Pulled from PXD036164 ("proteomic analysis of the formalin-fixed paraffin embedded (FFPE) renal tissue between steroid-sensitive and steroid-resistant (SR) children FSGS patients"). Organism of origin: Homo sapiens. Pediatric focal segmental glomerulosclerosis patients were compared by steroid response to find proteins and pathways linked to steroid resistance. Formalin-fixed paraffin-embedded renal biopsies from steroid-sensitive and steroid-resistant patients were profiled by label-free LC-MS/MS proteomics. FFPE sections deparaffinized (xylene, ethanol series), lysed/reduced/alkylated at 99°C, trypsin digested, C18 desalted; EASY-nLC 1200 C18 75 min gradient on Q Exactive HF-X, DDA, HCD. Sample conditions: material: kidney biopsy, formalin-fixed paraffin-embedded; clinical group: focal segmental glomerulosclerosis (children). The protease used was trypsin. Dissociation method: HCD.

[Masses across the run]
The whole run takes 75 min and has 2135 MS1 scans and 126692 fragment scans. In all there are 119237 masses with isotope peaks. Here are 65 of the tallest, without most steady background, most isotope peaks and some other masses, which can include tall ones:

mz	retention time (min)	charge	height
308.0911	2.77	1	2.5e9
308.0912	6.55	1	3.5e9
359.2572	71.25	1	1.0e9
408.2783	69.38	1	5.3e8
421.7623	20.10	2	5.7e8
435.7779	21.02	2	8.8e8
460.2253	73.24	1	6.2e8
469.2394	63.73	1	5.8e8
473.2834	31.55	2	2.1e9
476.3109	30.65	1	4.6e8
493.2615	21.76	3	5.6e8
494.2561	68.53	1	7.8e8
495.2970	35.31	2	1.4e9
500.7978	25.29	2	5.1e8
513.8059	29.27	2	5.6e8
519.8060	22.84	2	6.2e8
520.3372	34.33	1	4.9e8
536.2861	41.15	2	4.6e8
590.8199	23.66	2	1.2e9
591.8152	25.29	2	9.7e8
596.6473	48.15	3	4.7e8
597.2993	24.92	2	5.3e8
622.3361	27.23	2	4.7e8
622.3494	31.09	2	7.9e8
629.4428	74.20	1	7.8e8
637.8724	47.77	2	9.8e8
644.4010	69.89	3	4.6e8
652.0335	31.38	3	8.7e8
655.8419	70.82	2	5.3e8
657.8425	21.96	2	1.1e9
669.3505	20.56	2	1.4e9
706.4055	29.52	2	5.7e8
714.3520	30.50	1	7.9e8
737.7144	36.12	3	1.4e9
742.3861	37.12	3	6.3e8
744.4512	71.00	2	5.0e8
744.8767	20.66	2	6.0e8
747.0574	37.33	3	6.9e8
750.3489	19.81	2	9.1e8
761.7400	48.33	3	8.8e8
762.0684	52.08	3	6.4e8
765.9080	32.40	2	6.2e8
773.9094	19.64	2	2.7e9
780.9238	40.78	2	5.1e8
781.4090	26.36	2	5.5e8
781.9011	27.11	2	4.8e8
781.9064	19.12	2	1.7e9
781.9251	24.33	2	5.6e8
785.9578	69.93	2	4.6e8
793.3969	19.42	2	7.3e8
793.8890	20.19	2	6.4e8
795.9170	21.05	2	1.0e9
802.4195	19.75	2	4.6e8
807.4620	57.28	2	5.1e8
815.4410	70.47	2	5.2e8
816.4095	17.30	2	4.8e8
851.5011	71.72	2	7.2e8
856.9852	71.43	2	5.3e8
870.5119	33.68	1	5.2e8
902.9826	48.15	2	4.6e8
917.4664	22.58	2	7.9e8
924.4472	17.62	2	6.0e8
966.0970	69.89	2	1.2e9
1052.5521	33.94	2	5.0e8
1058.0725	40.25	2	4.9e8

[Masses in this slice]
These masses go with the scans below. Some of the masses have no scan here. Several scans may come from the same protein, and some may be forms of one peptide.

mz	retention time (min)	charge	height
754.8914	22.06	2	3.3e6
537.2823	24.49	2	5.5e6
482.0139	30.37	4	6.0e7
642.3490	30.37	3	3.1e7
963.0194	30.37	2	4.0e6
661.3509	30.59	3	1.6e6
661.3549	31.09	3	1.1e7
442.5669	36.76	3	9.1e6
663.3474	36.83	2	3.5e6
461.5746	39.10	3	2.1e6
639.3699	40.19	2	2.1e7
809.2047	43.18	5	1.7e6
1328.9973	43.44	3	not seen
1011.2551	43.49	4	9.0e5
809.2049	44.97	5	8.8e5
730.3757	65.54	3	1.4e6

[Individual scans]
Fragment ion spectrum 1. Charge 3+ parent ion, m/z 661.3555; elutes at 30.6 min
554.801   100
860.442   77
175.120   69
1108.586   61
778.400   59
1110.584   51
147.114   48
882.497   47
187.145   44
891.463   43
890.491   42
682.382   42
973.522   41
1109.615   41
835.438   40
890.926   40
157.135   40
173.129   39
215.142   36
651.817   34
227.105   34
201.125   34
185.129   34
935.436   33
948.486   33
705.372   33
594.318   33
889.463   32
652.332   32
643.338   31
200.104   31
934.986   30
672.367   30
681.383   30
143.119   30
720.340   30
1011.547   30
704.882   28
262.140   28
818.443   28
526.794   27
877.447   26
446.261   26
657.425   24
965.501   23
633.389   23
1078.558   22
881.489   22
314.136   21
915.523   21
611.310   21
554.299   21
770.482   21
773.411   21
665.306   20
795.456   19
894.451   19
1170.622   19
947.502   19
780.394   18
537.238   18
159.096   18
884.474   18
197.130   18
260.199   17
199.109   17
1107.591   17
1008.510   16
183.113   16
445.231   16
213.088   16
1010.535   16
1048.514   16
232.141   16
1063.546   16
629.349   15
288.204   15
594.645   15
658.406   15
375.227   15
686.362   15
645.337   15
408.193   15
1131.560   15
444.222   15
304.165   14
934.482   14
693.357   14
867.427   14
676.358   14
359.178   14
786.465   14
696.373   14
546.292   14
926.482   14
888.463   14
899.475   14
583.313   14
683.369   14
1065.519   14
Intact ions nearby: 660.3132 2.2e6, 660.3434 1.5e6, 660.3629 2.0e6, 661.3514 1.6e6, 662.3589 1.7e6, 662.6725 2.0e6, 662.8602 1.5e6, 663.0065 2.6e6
Likeliest peptide: IAQNFGLQHLSSGH(+57.02)FLR [medium, 70%]
Protein: Adenylate kinase 4, mitochondrial (AK4, P27144), if the peptide is right
Fragment matches: {"157.135": "a2", "175.120": "y1", "185.129": "b2", "288.204": "y2", "611.310": "y10-NH3++", "629.349": "y4", "676.358": "y11++", "686.362": "y5", "696.373": "y12-NH3++", "704.882": "y12++", "773.411": "y6", "778.400": "y13++", "835.438": "y14++", "860.442": "y7", "899.475": "y15++", "926.482": "y16-NH3++", "934.986": "y16++", "973.522": "y8", "1110.584": "y9"}

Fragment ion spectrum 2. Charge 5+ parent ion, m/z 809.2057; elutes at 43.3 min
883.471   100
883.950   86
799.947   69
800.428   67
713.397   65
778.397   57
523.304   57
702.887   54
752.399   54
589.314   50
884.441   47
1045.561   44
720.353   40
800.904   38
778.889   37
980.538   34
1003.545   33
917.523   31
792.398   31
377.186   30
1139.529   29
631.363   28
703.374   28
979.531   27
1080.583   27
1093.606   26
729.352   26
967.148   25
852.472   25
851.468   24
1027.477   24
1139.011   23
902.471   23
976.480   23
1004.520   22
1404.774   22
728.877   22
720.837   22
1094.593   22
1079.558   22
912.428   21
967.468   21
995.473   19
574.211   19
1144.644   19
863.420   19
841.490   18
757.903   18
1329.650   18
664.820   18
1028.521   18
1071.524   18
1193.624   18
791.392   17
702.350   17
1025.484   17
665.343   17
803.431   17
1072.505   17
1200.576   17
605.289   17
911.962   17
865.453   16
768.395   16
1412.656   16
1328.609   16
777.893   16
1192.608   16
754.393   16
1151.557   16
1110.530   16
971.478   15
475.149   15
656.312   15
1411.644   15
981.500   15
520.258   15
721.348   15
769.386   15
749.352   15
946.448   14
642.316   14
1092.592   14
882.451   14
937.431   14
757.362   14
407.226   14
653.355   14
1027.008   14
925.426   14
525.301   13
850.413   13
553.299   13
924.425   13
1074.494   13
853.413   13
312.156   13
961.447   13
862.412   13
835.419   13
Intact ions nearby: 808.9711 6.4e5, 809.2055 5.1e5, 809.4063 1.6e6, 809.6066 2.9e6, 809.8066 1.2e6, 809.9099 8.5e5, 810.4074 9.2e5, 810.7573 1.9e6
Likeliest peptide: VYNLDFNPPH(+57.02)VHGIDDVTGEPLVQQEDDKPEAVAAR [very low, 15%]; or VYNLDFNPPHVH(+57.02)GIDDVTGEPLVQQEDDKPEAVAAR [very low, 15%]
Protein: Adenylate kinase 4, mitochondrial (AK4, P27144), if the peptide is right
Fragment matches (top candidate): {"377.186": "b3", "589.314": "y16+++", "605.289": "b5", "656.312": "y12-NH3++", "664.820": "y12++", "713.397": "y7", "720.353": "y13-NH3++", "769.386": "y14-H2O++", "778.397": "y14++", "841.490": "y8", "883.471": "y16++", "937.431": "b16-NH3++", "946.448": "b8-NH3", "967.468": "y18-H2O++", "976.480": "y18++", "995.473": "b17++", "1027.008": "y19++", "1071.524": "y10", "1074.494": "b19++", "1110.530": "b29+++", "1139.011": "b20++", "1200.576": "y11"}

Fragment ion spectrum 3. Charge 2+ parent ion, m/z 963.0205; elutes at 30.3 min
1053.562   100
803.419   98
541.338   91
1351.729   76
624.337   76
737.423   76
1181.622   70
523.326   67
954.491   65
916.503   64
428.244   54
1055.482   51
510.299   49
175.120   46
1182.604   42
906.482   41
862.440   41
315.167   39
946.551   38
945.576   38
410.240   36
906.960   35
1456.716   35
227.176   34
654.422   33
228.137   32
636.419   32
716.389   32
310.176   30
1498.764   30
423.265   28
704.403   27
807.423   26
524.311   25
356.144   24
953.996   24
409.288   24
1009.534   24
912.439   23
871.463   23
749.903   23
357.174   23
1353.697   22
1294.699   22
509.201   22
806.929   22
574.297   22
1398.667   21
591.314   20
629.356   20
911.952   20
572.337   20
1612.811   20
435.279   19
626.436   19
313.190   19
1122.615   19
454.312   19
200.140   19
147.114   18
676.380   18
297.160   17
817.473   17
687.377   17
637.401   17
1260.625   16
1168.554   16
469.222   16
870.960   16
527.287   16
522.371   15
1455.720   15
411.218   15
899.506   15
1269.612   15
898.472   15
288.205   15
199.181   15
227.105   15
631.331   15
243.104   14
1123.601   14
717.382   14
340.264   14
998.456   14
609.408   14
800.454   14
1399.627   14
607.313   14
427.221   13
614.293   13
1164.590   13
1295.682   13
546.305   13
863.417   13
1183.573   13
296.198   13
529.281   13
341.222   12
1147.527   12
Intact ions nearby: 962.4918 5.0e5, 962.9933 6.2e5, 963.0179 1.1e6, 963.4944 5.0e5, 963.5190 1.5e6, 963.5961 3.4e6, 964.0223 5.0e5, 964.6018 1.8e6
Likeliest peptide: IAQNFGLQHLSSGHFLR [high, 99%]
Protein: Adenylate kinase 4, mitochondrial (AK4, P27144)
Fragment matches: {"175.120": "y1", "288.205": "y2", "313.190": "b3", "435.279": "y3", "527.287": "y9++", "546.305": "a5", "572.337": "y4", "574.297": "b5", "591.314": "y10++", "614.293": "b6-NH3", "629.356": "y5", "631.331": "b6", "676.380": "y12++", "716.389": "y6", "749.903": "y13++", "803.419": "y7", "806.929": "y14++", "862.440": "y15-NH3++", "870.960": "y15++", "871.463": "y15++ isotope", "906.482": "y16++", "916.503": "y8", "953.996": "prec-H2O++", "954.491": "prec-NH3++", "1009.534": "b9", "1053.562": "y9", "1122.615": "b10", "1164.590": "y10-NH3", "1181.622": "y10", "1294.699": "y11", "1351.729": "y12", "1353.697": "b13"}

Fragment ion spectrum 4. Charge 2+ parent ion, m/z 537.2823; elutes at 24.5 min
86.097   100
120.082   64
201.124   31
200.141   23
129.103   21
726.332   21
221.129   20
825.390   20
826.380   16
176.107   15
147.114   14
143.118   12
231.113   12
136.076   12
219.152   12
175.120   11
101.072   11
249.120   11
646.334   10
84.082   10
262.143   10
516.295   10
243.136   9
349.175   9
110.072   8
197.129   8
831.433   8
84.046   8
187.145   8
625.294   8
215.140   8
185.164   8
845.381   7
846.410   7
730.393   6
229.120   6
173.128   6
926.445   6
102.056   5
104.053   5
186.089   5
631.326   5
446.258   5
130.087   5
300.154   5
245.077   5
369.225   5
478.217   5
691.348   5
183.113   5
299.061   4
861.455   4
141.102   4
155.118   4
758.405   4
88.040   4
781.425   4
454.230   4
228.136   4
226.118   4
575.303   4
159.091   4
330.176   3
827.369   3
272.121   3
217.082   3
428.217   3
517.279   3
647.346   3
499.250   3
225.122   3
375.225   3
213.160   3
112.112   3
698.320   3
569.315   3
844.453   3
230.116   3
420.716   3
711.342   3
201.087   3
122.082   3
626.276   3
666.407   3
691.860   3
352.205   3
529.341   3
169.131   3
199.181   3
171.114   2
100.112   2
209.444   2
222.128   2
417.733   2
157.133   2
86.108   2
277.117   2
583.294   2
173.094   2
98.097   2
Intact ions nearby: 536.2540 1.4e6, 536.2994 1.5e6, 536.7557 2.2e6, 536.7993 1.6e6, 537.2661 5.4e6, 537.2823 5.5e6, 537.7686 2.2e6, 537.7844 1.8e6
Likeliest peptide: (+27.99)-TLGQAEALDK [medium, 70%]
Protein: Adenylate kinase 4, mitochondrial (AK4, P27144), if the peptide is right
Fragment matches: {"84.046": "Imm-E-H2O", "84.082": "Imm-K-NH3", "86.097": "Imm-L/I", "88.040": "Imm-D", "101.072": "Imm-Q", "102.056": "a1", "129.103": "y1-H2O", "130.087": "y1-NH3", "147.114": "y1", "215.140": "a2", "225.122": "b2-H2O", "243.136": "b2", "262.143": "y2", "300.154": "b3", "375.225": "y3", "428.217": "b4", "446.258": "y4", "499.250": "b5", "575.303": "y5", "646.334": "y6", "831.433": "y8"}

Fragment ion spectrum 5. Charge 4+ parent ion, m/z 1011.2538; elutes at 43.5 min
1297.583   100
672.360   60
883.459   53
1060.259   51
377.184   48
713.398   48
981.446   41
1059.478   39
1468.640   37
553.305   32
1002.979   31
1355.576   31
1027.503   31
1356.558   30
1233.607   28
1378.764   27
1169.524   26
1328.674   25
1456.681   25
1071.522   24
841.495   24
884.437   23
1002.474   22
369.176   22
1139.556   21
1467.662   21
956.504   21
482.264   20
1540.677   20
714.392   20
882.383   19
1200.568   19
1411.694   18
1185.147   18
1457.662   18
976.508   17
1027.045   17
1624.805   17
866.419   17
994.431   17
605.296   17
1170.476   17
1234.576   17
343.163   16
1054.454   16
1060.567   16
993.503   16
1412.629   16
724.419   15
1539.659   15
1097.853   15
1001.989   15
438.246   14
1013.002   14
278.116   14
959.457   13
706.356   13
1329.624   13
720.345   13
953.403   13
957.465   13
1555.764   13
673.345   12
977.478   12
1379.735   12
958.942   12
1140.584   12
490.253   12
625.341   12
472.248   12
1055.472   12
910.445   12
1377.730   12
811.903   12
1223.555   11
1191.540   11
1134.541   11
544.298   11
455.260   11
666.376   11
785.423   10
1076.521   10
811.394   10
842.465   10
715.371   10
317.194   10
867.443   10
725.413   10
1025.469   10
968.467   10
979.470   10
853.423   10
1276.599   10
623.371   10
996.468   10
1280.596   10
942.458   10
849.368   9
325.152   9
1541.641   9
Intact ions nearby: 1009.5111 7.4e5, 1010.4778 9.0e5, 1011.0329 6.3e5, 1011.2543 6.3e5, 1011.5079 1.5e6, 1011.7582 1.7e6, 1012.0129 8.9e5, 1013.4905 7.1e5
Likeliest peptide: unidentified

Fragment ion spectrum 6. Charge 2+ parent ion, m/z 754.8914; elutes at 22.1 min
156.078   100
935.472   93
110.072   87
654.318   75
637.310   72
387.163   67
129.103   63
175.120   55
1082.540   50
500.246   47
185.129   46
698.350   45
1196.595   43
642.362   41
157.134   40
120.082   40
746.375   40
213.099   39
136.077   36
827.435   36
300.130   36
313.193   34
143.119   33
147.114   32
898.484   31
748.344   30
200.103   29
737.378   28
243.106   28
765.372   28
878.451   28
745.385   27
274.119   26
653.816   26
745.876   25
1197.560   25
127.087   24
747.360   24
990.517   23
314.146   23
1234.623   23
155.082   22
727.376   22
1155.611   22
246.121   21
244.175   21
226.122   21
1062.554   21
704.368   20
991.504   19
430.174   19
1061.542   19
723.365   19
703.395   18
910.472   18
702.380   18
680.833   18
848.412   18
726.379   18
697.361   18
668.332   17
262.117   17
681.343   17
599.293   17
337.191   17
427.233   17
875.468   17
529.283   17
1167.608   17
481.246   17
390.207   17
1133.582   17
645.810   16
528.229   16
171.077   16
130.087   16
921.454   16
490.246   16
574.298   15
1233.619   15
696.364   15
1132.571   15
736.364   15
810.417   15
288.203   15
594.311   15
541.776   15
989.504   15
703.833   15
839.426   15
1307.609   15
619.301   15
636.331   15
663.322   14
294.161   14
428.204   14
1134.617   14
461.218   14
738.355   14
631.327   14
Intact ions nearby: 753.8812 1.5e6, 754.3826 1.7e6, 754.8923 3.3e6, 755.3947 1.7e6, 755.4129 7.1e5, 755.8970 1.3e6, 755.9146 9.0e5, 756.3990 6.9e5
Against scan 3, the neutral mass is about 416.26 Da lighter. Recurring here: that scan's b3, b5 and b6. Shifted by that mass: scan 3's y4 to 156.078 (y1 here), y5 to 213.099 (y2 here), y6 to 300.130 (y3 here), y7 to 387.163 (y4 here), y8 to 500.246 (y5 here).
Likeliest peptide: IAQNFGLQHLSSGH [high, 99%]
Protein: Adenylate kinase 4, mitochondrial (AK4, P27144)
Fragment matches: {"110.072": "Imm-H", "120.082": "Imm-F", "156.078": "y1", "157.134": "a2", "185.129": "b2", "200.103": "int(AQ)", "213.099": "y2", "262.117": "int(NF)", "300.130": "y3", "313.193": "b3", "314.146": "int(AQN)", "387.163": "y4", "427.233": "b4", "461.218": "int(AQNF)", "500.246": "y5", "541.776": "y10++", "574.298": "b5", "619.301": "y6-H2O", "631.327": "b6", "637.310": "y6", "653.816": "y12-H2O++", "654.318": "y12-NH3++", "668.332": "b13-H2O++", "698.350": "y13++", "727.376": "b7-NH3", "745.876": "prec-H2O++", "746.375": "prec-NH3++", "747.360": "y7-H2O", "748.344": "y7-NH3", "765.372": "y7", "878.451": "y8", "935.472": "y9", "991.504": "b9-H2O", "1082.540": "y10", "1196.595": "y11", "1307.609": "y12-NH3"}

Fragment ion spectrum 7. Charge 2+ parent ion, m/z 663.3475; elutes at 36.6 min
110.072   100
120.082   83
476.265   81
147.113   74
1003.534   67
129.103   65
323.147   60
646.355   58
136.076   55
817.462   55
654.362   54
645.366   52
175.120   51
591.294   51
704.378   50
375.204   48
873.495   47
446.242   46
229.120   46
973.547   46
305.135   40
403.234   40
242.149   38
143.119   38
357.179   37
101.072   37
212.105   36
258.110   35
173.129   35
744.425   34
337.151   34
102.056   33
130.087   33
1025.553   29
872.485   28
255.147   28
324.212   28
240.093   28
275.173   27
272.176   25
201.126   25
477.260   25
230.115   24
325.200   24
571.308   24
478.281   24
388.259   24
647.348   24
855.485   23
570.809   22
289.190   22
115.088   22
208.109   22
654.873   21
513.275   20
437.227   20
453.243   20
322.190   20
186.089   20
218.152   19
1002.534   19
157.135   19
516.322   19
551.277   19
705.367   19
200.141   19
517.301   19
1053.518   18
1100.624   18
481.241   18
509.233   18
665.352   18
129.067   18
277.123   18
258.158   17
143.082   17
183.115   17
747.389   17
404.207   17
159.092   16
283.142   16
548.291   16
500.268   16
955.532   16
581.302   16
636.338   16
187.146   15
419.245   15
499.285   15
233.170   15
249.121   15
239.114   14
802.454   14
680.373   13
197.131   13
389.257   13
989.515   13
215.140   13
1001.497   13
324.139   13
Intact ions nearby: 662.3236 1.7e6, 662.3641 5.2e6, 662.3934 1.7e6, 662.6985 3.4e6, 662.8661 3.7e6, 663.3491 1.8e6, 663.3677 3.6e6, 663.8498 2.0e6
Likeliest peptide: GQHWLLDGFPR [high, 99%]
Protein: Adenylate kinase 4, mitochondrial (AK4, P27144)
Fragment matches: {"101.072": "Imm-Q", "110.072": "Imm-H", "120.082": "Imm-F", "159.092": "Imm-W", "175.120": "y1", "186.089": "b2", "255.147": "y2-NH3", "272.176": "y2", "305.135": "b3-H2O", "323.147": "b3", "419.245": "y3", "476.265": "y4", "509.233": "b4", "570.809": "y9++", "571.308": "y9++ isotope", "591.294": "y5", "704.378": "y6", "817.462": "y7", "1003.534": "y8"}

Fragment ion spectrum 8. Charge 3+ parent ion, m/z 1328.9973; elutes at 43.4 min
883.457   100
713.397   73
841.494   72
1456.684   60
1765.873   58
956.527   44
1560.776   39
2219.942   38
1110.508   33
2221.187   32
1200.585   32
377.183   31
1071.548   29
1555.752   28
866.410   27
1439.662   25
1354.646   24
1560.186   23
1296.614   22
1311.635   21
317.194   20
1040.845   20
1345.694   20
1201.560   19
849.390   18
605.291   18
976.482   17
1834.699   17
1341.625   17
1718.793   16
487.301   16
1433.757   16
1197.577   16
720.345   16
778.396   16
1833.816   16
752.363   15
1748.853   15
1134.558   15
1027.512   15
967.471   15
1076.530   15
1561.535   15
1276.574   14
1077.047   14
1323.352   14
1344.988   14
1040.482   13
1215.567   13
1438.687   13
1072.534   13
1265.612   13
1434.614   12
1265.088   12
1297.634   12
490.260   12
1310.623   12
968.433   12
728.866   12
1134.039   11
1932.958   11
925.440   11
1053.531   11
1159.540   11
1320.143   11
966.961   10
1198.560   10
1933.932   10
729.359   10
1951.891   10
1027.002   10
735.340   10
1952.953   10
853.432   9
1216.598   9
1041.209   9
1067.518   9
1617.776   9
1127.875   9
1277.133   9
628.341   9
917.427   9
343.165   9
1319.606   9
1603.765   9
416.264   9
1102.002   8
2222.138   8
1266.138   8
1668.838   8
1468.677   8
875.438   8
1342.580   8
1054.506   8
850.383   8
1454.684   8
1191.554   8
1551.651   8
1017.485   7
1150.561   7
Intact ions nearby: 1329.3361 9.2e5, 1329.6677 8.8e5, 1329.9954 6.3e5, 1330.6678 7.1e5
Likeliest peptide: VYNLDFNPPHVHGIDDVTGEPLVQQEDDKPEAVAAR [high, 99%]
Protein: Adenylate kinase 4, mitochondrial (AK4, P27144)
Fragment matches: {"317.194": "y3", "377.183": "b3", "416.264": "y4", "487.301": "y5", "490.260": "b4", "605.291": "b5", "713.397": "y7", "720.345": "y13-NH3++", "728.866": "y13++", "735.340": "b6-NH3", "752.363": "b6", "778.396": "y14++", "841.494": "y8", "849.390": "b7-NH3", "866.410": "b7", "883.457": "y16++", "917.427": "b16++", "956.527": "y9", "966.961": "b17++", "967.471": "y18-H2O++", "976.482": "y18++", "1017.485": "b18++", "1027.002": "y19++", "1027.512": "y19++ isotope", "1053.531": "y10-H2O", "1054.506": "y10-NH3", "1071.548": "y10", "1076.530": "y20++", "1102.002": "b20-NH3++", "1110.508": "b20++", "1134.039": "y21++", "1191.554": "y22++", "1197.577": "b10", "1200.585": "y11", "1215.567": "b22++", "1296.614": "b11", "1310.623": "y12-H2O", "1311.635": "y12-NH3", "1320.143": "b24-H2O++", "1438.687": "y13-H2O", "1439.662": "y13-NH3", "1454.684": "y27-NH3++", "1456.684": "y13", "1555.752": "y14", "1668.838": "y15", "1748.853": "y16-NH3", "1765.873": "y16", "1932.958": "b17", "1933.932": "y18-H2O"}

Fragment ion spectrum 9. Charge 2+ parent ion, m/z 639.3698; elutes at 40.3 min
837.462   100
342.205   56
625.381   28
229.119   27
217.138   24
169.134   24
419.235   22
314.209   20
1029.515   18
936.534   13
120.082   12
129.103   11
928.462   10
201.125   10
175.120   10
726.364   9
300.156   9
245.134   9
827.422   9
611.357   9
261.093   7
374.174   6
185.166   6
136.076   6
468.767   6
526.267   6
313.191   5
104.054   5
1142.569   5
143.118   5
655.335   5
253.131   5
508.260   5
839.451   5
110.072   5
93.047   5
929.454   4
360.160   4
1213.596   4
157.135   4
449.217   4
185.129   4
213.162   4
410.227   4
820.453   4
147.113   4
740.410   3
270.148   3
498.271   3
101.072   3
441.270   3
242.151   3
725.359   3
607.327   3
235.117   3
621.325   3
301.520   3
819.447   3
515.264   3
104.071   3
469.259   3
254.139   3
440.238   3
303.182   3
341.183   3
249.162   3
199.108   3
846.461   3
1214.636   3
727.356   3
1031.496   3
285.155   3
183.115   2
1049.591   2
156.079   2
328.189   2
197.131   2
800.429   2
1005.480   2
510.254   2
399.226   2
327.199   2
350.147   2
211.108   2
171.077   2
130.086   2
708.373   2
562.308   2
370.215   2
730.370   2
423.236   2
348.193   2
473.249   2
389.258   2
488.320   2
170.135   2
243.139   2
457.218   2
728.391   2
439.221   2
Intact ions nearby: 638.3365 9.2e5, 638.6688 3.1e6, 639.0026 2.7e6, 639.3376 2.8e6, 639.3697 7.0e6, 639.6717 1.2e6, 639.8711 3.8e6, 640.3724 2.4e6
Likeliest peptide: (+27.99)-SLLVPDHVITR [fairly high, 85%]
Protein: Adenylate kinase 4, mitochondrial (AK4, P27144)
Fragment matches: {"110.072": "Imm-H", "169.134": "int(VP-CO)", "175.120": "y1", "185.166": "int(LV-CO)", "197.131": "int(VP)", "201.125": "a2", "211.108": "b2-H2O", "213.162": "int(LV)", "229.119": "b2", "313.191": "y5++", "314.209": "a3", "342.205": "b3", "350.147": "int(PDH)", "389.258": "y3", "410.227": "y7-H2O++", "419.235": "y7++", "441.270": "b4", "449.217": "int(VPDH)", "468.767": "y8++", "488.320": "y4", "625.381": "y5", "740.410": "y6", "819.447": "y7-H2O", "837.462": "y7", "936.534": "y8"}

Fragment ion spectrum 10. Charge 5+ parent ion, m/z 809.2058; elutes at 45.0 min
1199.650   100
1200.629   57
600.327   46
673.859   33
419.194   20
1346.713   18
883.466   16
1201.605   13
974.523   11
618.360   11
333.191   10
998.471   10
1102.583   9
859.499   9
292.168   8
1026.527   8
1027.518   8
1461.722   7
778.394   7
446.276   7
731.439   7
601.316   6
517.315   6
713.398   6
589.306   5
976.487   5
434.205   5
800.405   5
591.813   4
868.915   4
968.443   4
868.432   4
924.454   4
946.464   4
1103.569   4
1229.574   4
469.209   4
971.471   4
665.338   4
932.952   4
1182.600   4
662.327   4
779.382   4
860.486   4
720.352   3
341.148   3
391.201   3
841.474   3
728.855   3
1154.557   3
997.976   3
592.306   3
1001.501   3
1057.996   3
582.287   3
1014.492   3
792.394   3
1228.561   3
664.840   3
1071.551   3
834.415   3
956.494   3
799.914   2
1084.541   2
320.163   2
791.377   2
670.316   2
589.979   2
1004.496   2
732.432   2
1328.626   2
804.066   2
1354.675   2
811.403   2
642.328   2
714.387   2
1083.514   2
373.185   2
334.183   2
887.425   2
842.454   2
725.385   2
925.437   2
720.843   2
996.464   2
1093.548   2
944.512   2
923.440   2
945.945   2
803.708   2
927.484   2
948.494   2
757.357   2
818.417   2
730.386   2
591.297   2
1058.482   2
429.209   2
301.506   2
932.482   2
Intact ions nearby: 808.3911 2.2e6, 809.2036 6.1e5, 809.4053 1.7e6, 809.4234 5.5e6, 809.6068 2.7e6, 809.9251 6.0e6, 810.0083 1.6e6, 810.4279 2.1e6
Likeliest peptide: (+57.02)-VYNLDFNPPHVHGIDDVTGEPLVQQEDDKPEAVAAR [low, 40%]
Protein: Adenylate kinase 4, mitochondrial (AK4, P27144), if the peptide is right
Fragment matches: {"292.168": "a2", "320.163": "b2", "434.205": "b3", "589.306": "y16+++", "662.327": "b5", "664.840": "y12++", "665.338": "y12++ isotope", "713.398": "y7", "720.352": "y13-NH3++", "728.855": "y13++", "778.394": "y14++", "791.377": "b6-H2O", "841.474": "y8", "883.466": "y16++", "923.440": "b7", "945.945": "b16++", "976.487": "y18++", "1071.551": "y10", "1182.600": "y11-H2O", "1328.626": "y12"}

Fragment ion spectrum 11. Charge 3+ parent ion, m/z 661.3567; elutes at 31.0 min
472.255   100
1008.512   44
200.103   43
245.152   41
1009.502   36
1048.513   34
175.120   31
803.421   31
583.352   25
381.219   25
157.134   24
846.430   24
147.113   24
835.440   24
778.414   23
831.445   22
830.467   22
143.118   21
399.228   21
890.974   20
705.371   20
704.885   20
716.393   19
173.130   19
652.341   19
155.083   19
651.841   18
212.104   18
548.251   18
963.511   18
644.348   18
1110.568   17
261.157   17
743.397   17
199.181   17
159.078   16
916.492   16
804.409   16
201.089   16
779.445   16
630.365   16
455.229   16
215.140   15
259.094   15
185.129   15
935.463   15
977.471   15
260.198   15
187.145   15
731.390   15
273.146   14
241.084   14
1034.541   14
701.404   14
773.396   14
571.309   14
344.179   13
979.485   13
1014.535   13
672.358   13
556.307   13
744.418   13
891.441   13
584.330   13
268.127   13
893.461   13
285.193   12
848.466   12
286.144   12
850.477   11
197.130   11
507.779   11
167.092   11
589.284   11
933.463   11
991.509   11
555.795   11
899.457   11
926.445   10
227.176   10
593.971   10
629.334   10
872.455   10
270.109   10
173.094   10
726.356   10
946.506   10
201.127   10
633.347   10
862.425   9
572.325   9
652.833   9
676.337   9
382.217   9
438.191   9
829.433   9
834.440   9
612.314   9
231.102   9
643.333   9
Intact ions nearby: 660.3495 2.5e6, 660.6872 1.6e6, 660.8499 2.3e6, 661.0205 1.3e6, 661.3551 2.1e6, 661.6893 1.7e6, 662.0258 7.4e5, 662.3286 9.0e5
Against scan 3, the neutral mass is about 57.02 Da heavier. Recurring here: that scan's y1, y4, y6, y7 and y8. Moved by the same mass, divided by the ion's charge: scan 3's y9 to 1110.568, y9++ to 555.795, y12++ to 704.885, y13++ to 778.414, y14++ to 835.440.
Likeliest peptide: IAQNFGLQH(+57.02)LSSGHFLR [medium, 75%]
Protein: Adenylate kinase 4, mitochondrial (AK4, P27144), if the peptide is right
Fragment matches: {"157.134": "a2", "175.120": "y1", "185.129": "b2", "285.193": "a3", "555.795": "y9++", "572.325": "y4", "612.314": "y5-NH3", "704.885": "y12++", "716.393": "y6", "744.418": "b7", "778.414": "y13++", "803.421": "y7", "835.440": "y14++", "872.455": "b8", "899.457": "y15++", "916.492": "y8", "1048.513": "b9-H2O", "1110.568": "y9"}

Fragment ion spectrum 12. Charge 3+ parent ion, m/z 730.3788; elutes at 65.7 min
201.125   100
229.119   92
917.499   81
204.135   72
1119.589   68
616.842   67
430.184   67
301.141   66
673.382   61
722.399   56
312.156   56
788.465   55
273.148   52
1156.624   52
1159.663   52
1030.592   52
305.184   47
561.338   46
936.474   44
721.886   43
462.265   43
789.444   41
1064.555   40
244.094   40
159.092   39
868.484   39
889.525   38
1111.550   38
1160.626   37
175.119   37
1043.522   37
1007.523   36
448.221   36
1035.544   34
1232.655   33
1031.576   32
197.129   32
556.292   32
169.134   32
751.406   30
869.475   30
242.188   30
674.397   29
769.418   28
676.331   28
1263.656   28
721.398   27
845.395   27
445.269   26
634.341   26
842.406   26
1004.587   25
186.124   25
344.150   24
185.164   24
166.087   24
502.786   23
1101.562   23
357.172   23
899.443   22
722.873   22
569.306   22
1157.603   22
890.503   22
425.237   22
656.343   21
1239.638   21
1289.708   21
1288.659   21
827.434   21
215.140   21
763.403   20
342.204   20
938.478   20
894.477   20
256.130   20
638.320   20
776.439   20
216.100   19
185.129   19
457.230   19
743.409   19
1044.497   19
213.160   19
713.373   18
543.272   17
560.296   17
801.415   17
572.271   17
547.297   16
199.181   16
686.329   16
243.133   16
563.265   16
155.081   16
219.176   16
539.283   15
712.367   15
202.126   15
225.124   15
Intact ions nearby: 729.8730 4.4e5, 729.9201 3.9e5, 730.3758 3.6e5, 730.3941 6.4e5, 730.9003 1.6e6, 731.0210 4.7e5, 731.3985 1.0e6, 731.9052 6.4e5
Likeliest peptide: unassigned

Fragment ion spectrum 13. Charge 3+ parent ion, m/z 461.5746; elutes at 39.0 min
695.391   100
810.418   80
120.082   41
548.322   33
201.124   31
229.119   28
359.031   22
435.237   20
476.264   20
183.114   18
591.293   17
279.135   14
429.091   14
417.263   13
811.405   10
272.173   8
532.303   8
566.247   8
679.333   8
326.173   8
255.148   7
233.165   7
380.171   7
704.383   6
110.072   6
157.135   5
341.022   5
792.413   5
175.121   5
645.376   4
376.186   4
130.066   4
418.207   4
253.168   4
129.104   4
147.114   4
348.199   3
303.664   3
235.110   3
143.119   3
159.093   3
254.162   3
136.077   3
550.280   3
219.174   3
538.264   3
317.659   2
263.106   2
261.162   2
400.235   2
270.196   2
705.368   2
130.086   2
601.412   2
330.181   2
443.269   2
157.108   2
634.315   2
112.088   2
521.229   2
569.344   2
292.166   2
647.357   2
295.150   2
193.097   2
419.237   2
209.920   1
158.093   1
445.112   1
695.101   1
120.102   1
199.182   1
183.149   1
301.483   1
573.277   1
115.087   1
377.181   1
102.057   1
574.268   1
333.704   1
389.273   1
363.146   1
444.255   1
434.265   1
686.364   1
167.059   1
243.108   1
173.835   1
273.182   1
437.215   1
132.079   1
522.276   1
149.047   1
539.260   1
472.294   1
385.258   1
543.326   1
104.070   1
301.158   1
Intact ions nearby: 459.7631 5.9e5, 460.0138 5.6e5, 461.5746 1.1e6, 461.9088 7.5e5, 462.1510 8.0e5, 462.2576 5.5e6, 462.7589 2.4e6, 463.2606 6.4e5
Compared with scan 7, this peptide measures about 57.02 Da heavier. Shared peaks include that scan's y1, y2, y3, y4, y5 and y6. Moved by the same mass: that scan's b2 to 243.108, b3 to 380.171, b4 to 566.247.
Likeliest peptide: (+57.02)-GQHWLLDGFPR [low, 60%]; or GQH(+57.02)WLLDGFPR [very low, 10%]
Protein: Adenylate kinase 4, mitochondrial (AK4, P27144), if the peptide is right
Fragment matches (top candidate): {"110.072": "Imm-H", "112.088": "Imm-R-NH3", "120.082": "Imm-F", "157.108": "y1-H2O", "158.093": "y1-NH3", "159.093": "Imm-W", "175.121": "y1", "243.108": "b2", "254.162": "y2-H2O", "255.148": "y2-NH3", "272.173": "y2", "363.146": "b3-NH3", "380.171": "b3", "400.235": "y7-H2O++", "419.237": "y3", "476.264": "y4", "566.247": "b4", "573.277": "y5-H2O", "574.268": "y5-NH3", "591.293": "y5", "679.333": "b5", "686.364": "y6-H2O", "704.383": "y6", "792.413": "b6"}

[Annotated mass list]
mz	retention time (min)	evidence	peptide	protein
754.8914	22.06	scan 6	IAQNFGLQHLSSGH	AK4
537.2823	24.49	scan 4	(+27.99)-TLGQAEALDK (uncertain)	AK4, if the peptide is right
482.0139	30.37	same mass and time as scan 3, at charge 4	IAQNFGLQHLSSGHFLR	AK4
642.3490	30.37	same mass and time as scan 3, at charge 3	IAQNFGLQHLSSGHFLR	AK4
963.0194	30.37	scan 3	IAQNFGLQHLSSGHFLR	AK4
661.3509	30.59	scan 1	IAQNFGLQHLSSGH(+57.02)FLR (uncertain)	AK4, if the peptide is right
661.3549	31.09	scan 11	IAQNFGLQH(+57.02)LSSGHFLR (uncertain)	AK4, if the peptide is right
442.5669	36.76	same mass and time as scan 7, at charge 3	GQHWLLDGFPR	AK4
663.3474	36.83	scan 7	GQHWLLDGFPR	AK4
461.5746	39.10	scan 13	(+57.02)-GQHWLLDGFPR (uncertain)	AK4, if the peptide is right
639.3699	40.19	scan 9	(+27.99)-SLLVPDHVITR	AK4
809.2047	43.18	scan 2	VYNLDFNPPH(+57.02)VHGIDDVTGEPLVQQEDDKPEAVAAR (only a guess)	AK4, if the peptide is right
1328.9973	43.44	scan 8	VYNLDFNPPHVHGIDDVTGEPLVQQEDDKPEAVAAR	AK4
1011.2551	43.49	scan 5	not assigned	-
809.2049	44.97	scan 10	(+57.02)-VYNLDFNPPHVHGIDDVTGEPLVQQEDDKPEAVAAR (only a guess)	AK4, if the peptide is right
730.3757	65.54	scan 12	not assigned	-

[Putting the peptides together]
- Scans 3, 6, 7, 8 and 9: 5 peptides of Adenylate kinase 4, mitochondrial (AK4, P27144). These scans cover residues 25-41, 61-71, 82-92 and 135-170 of its 223 residues. Scans 1, 2, 4, 10, 11 and 13 may belong here too.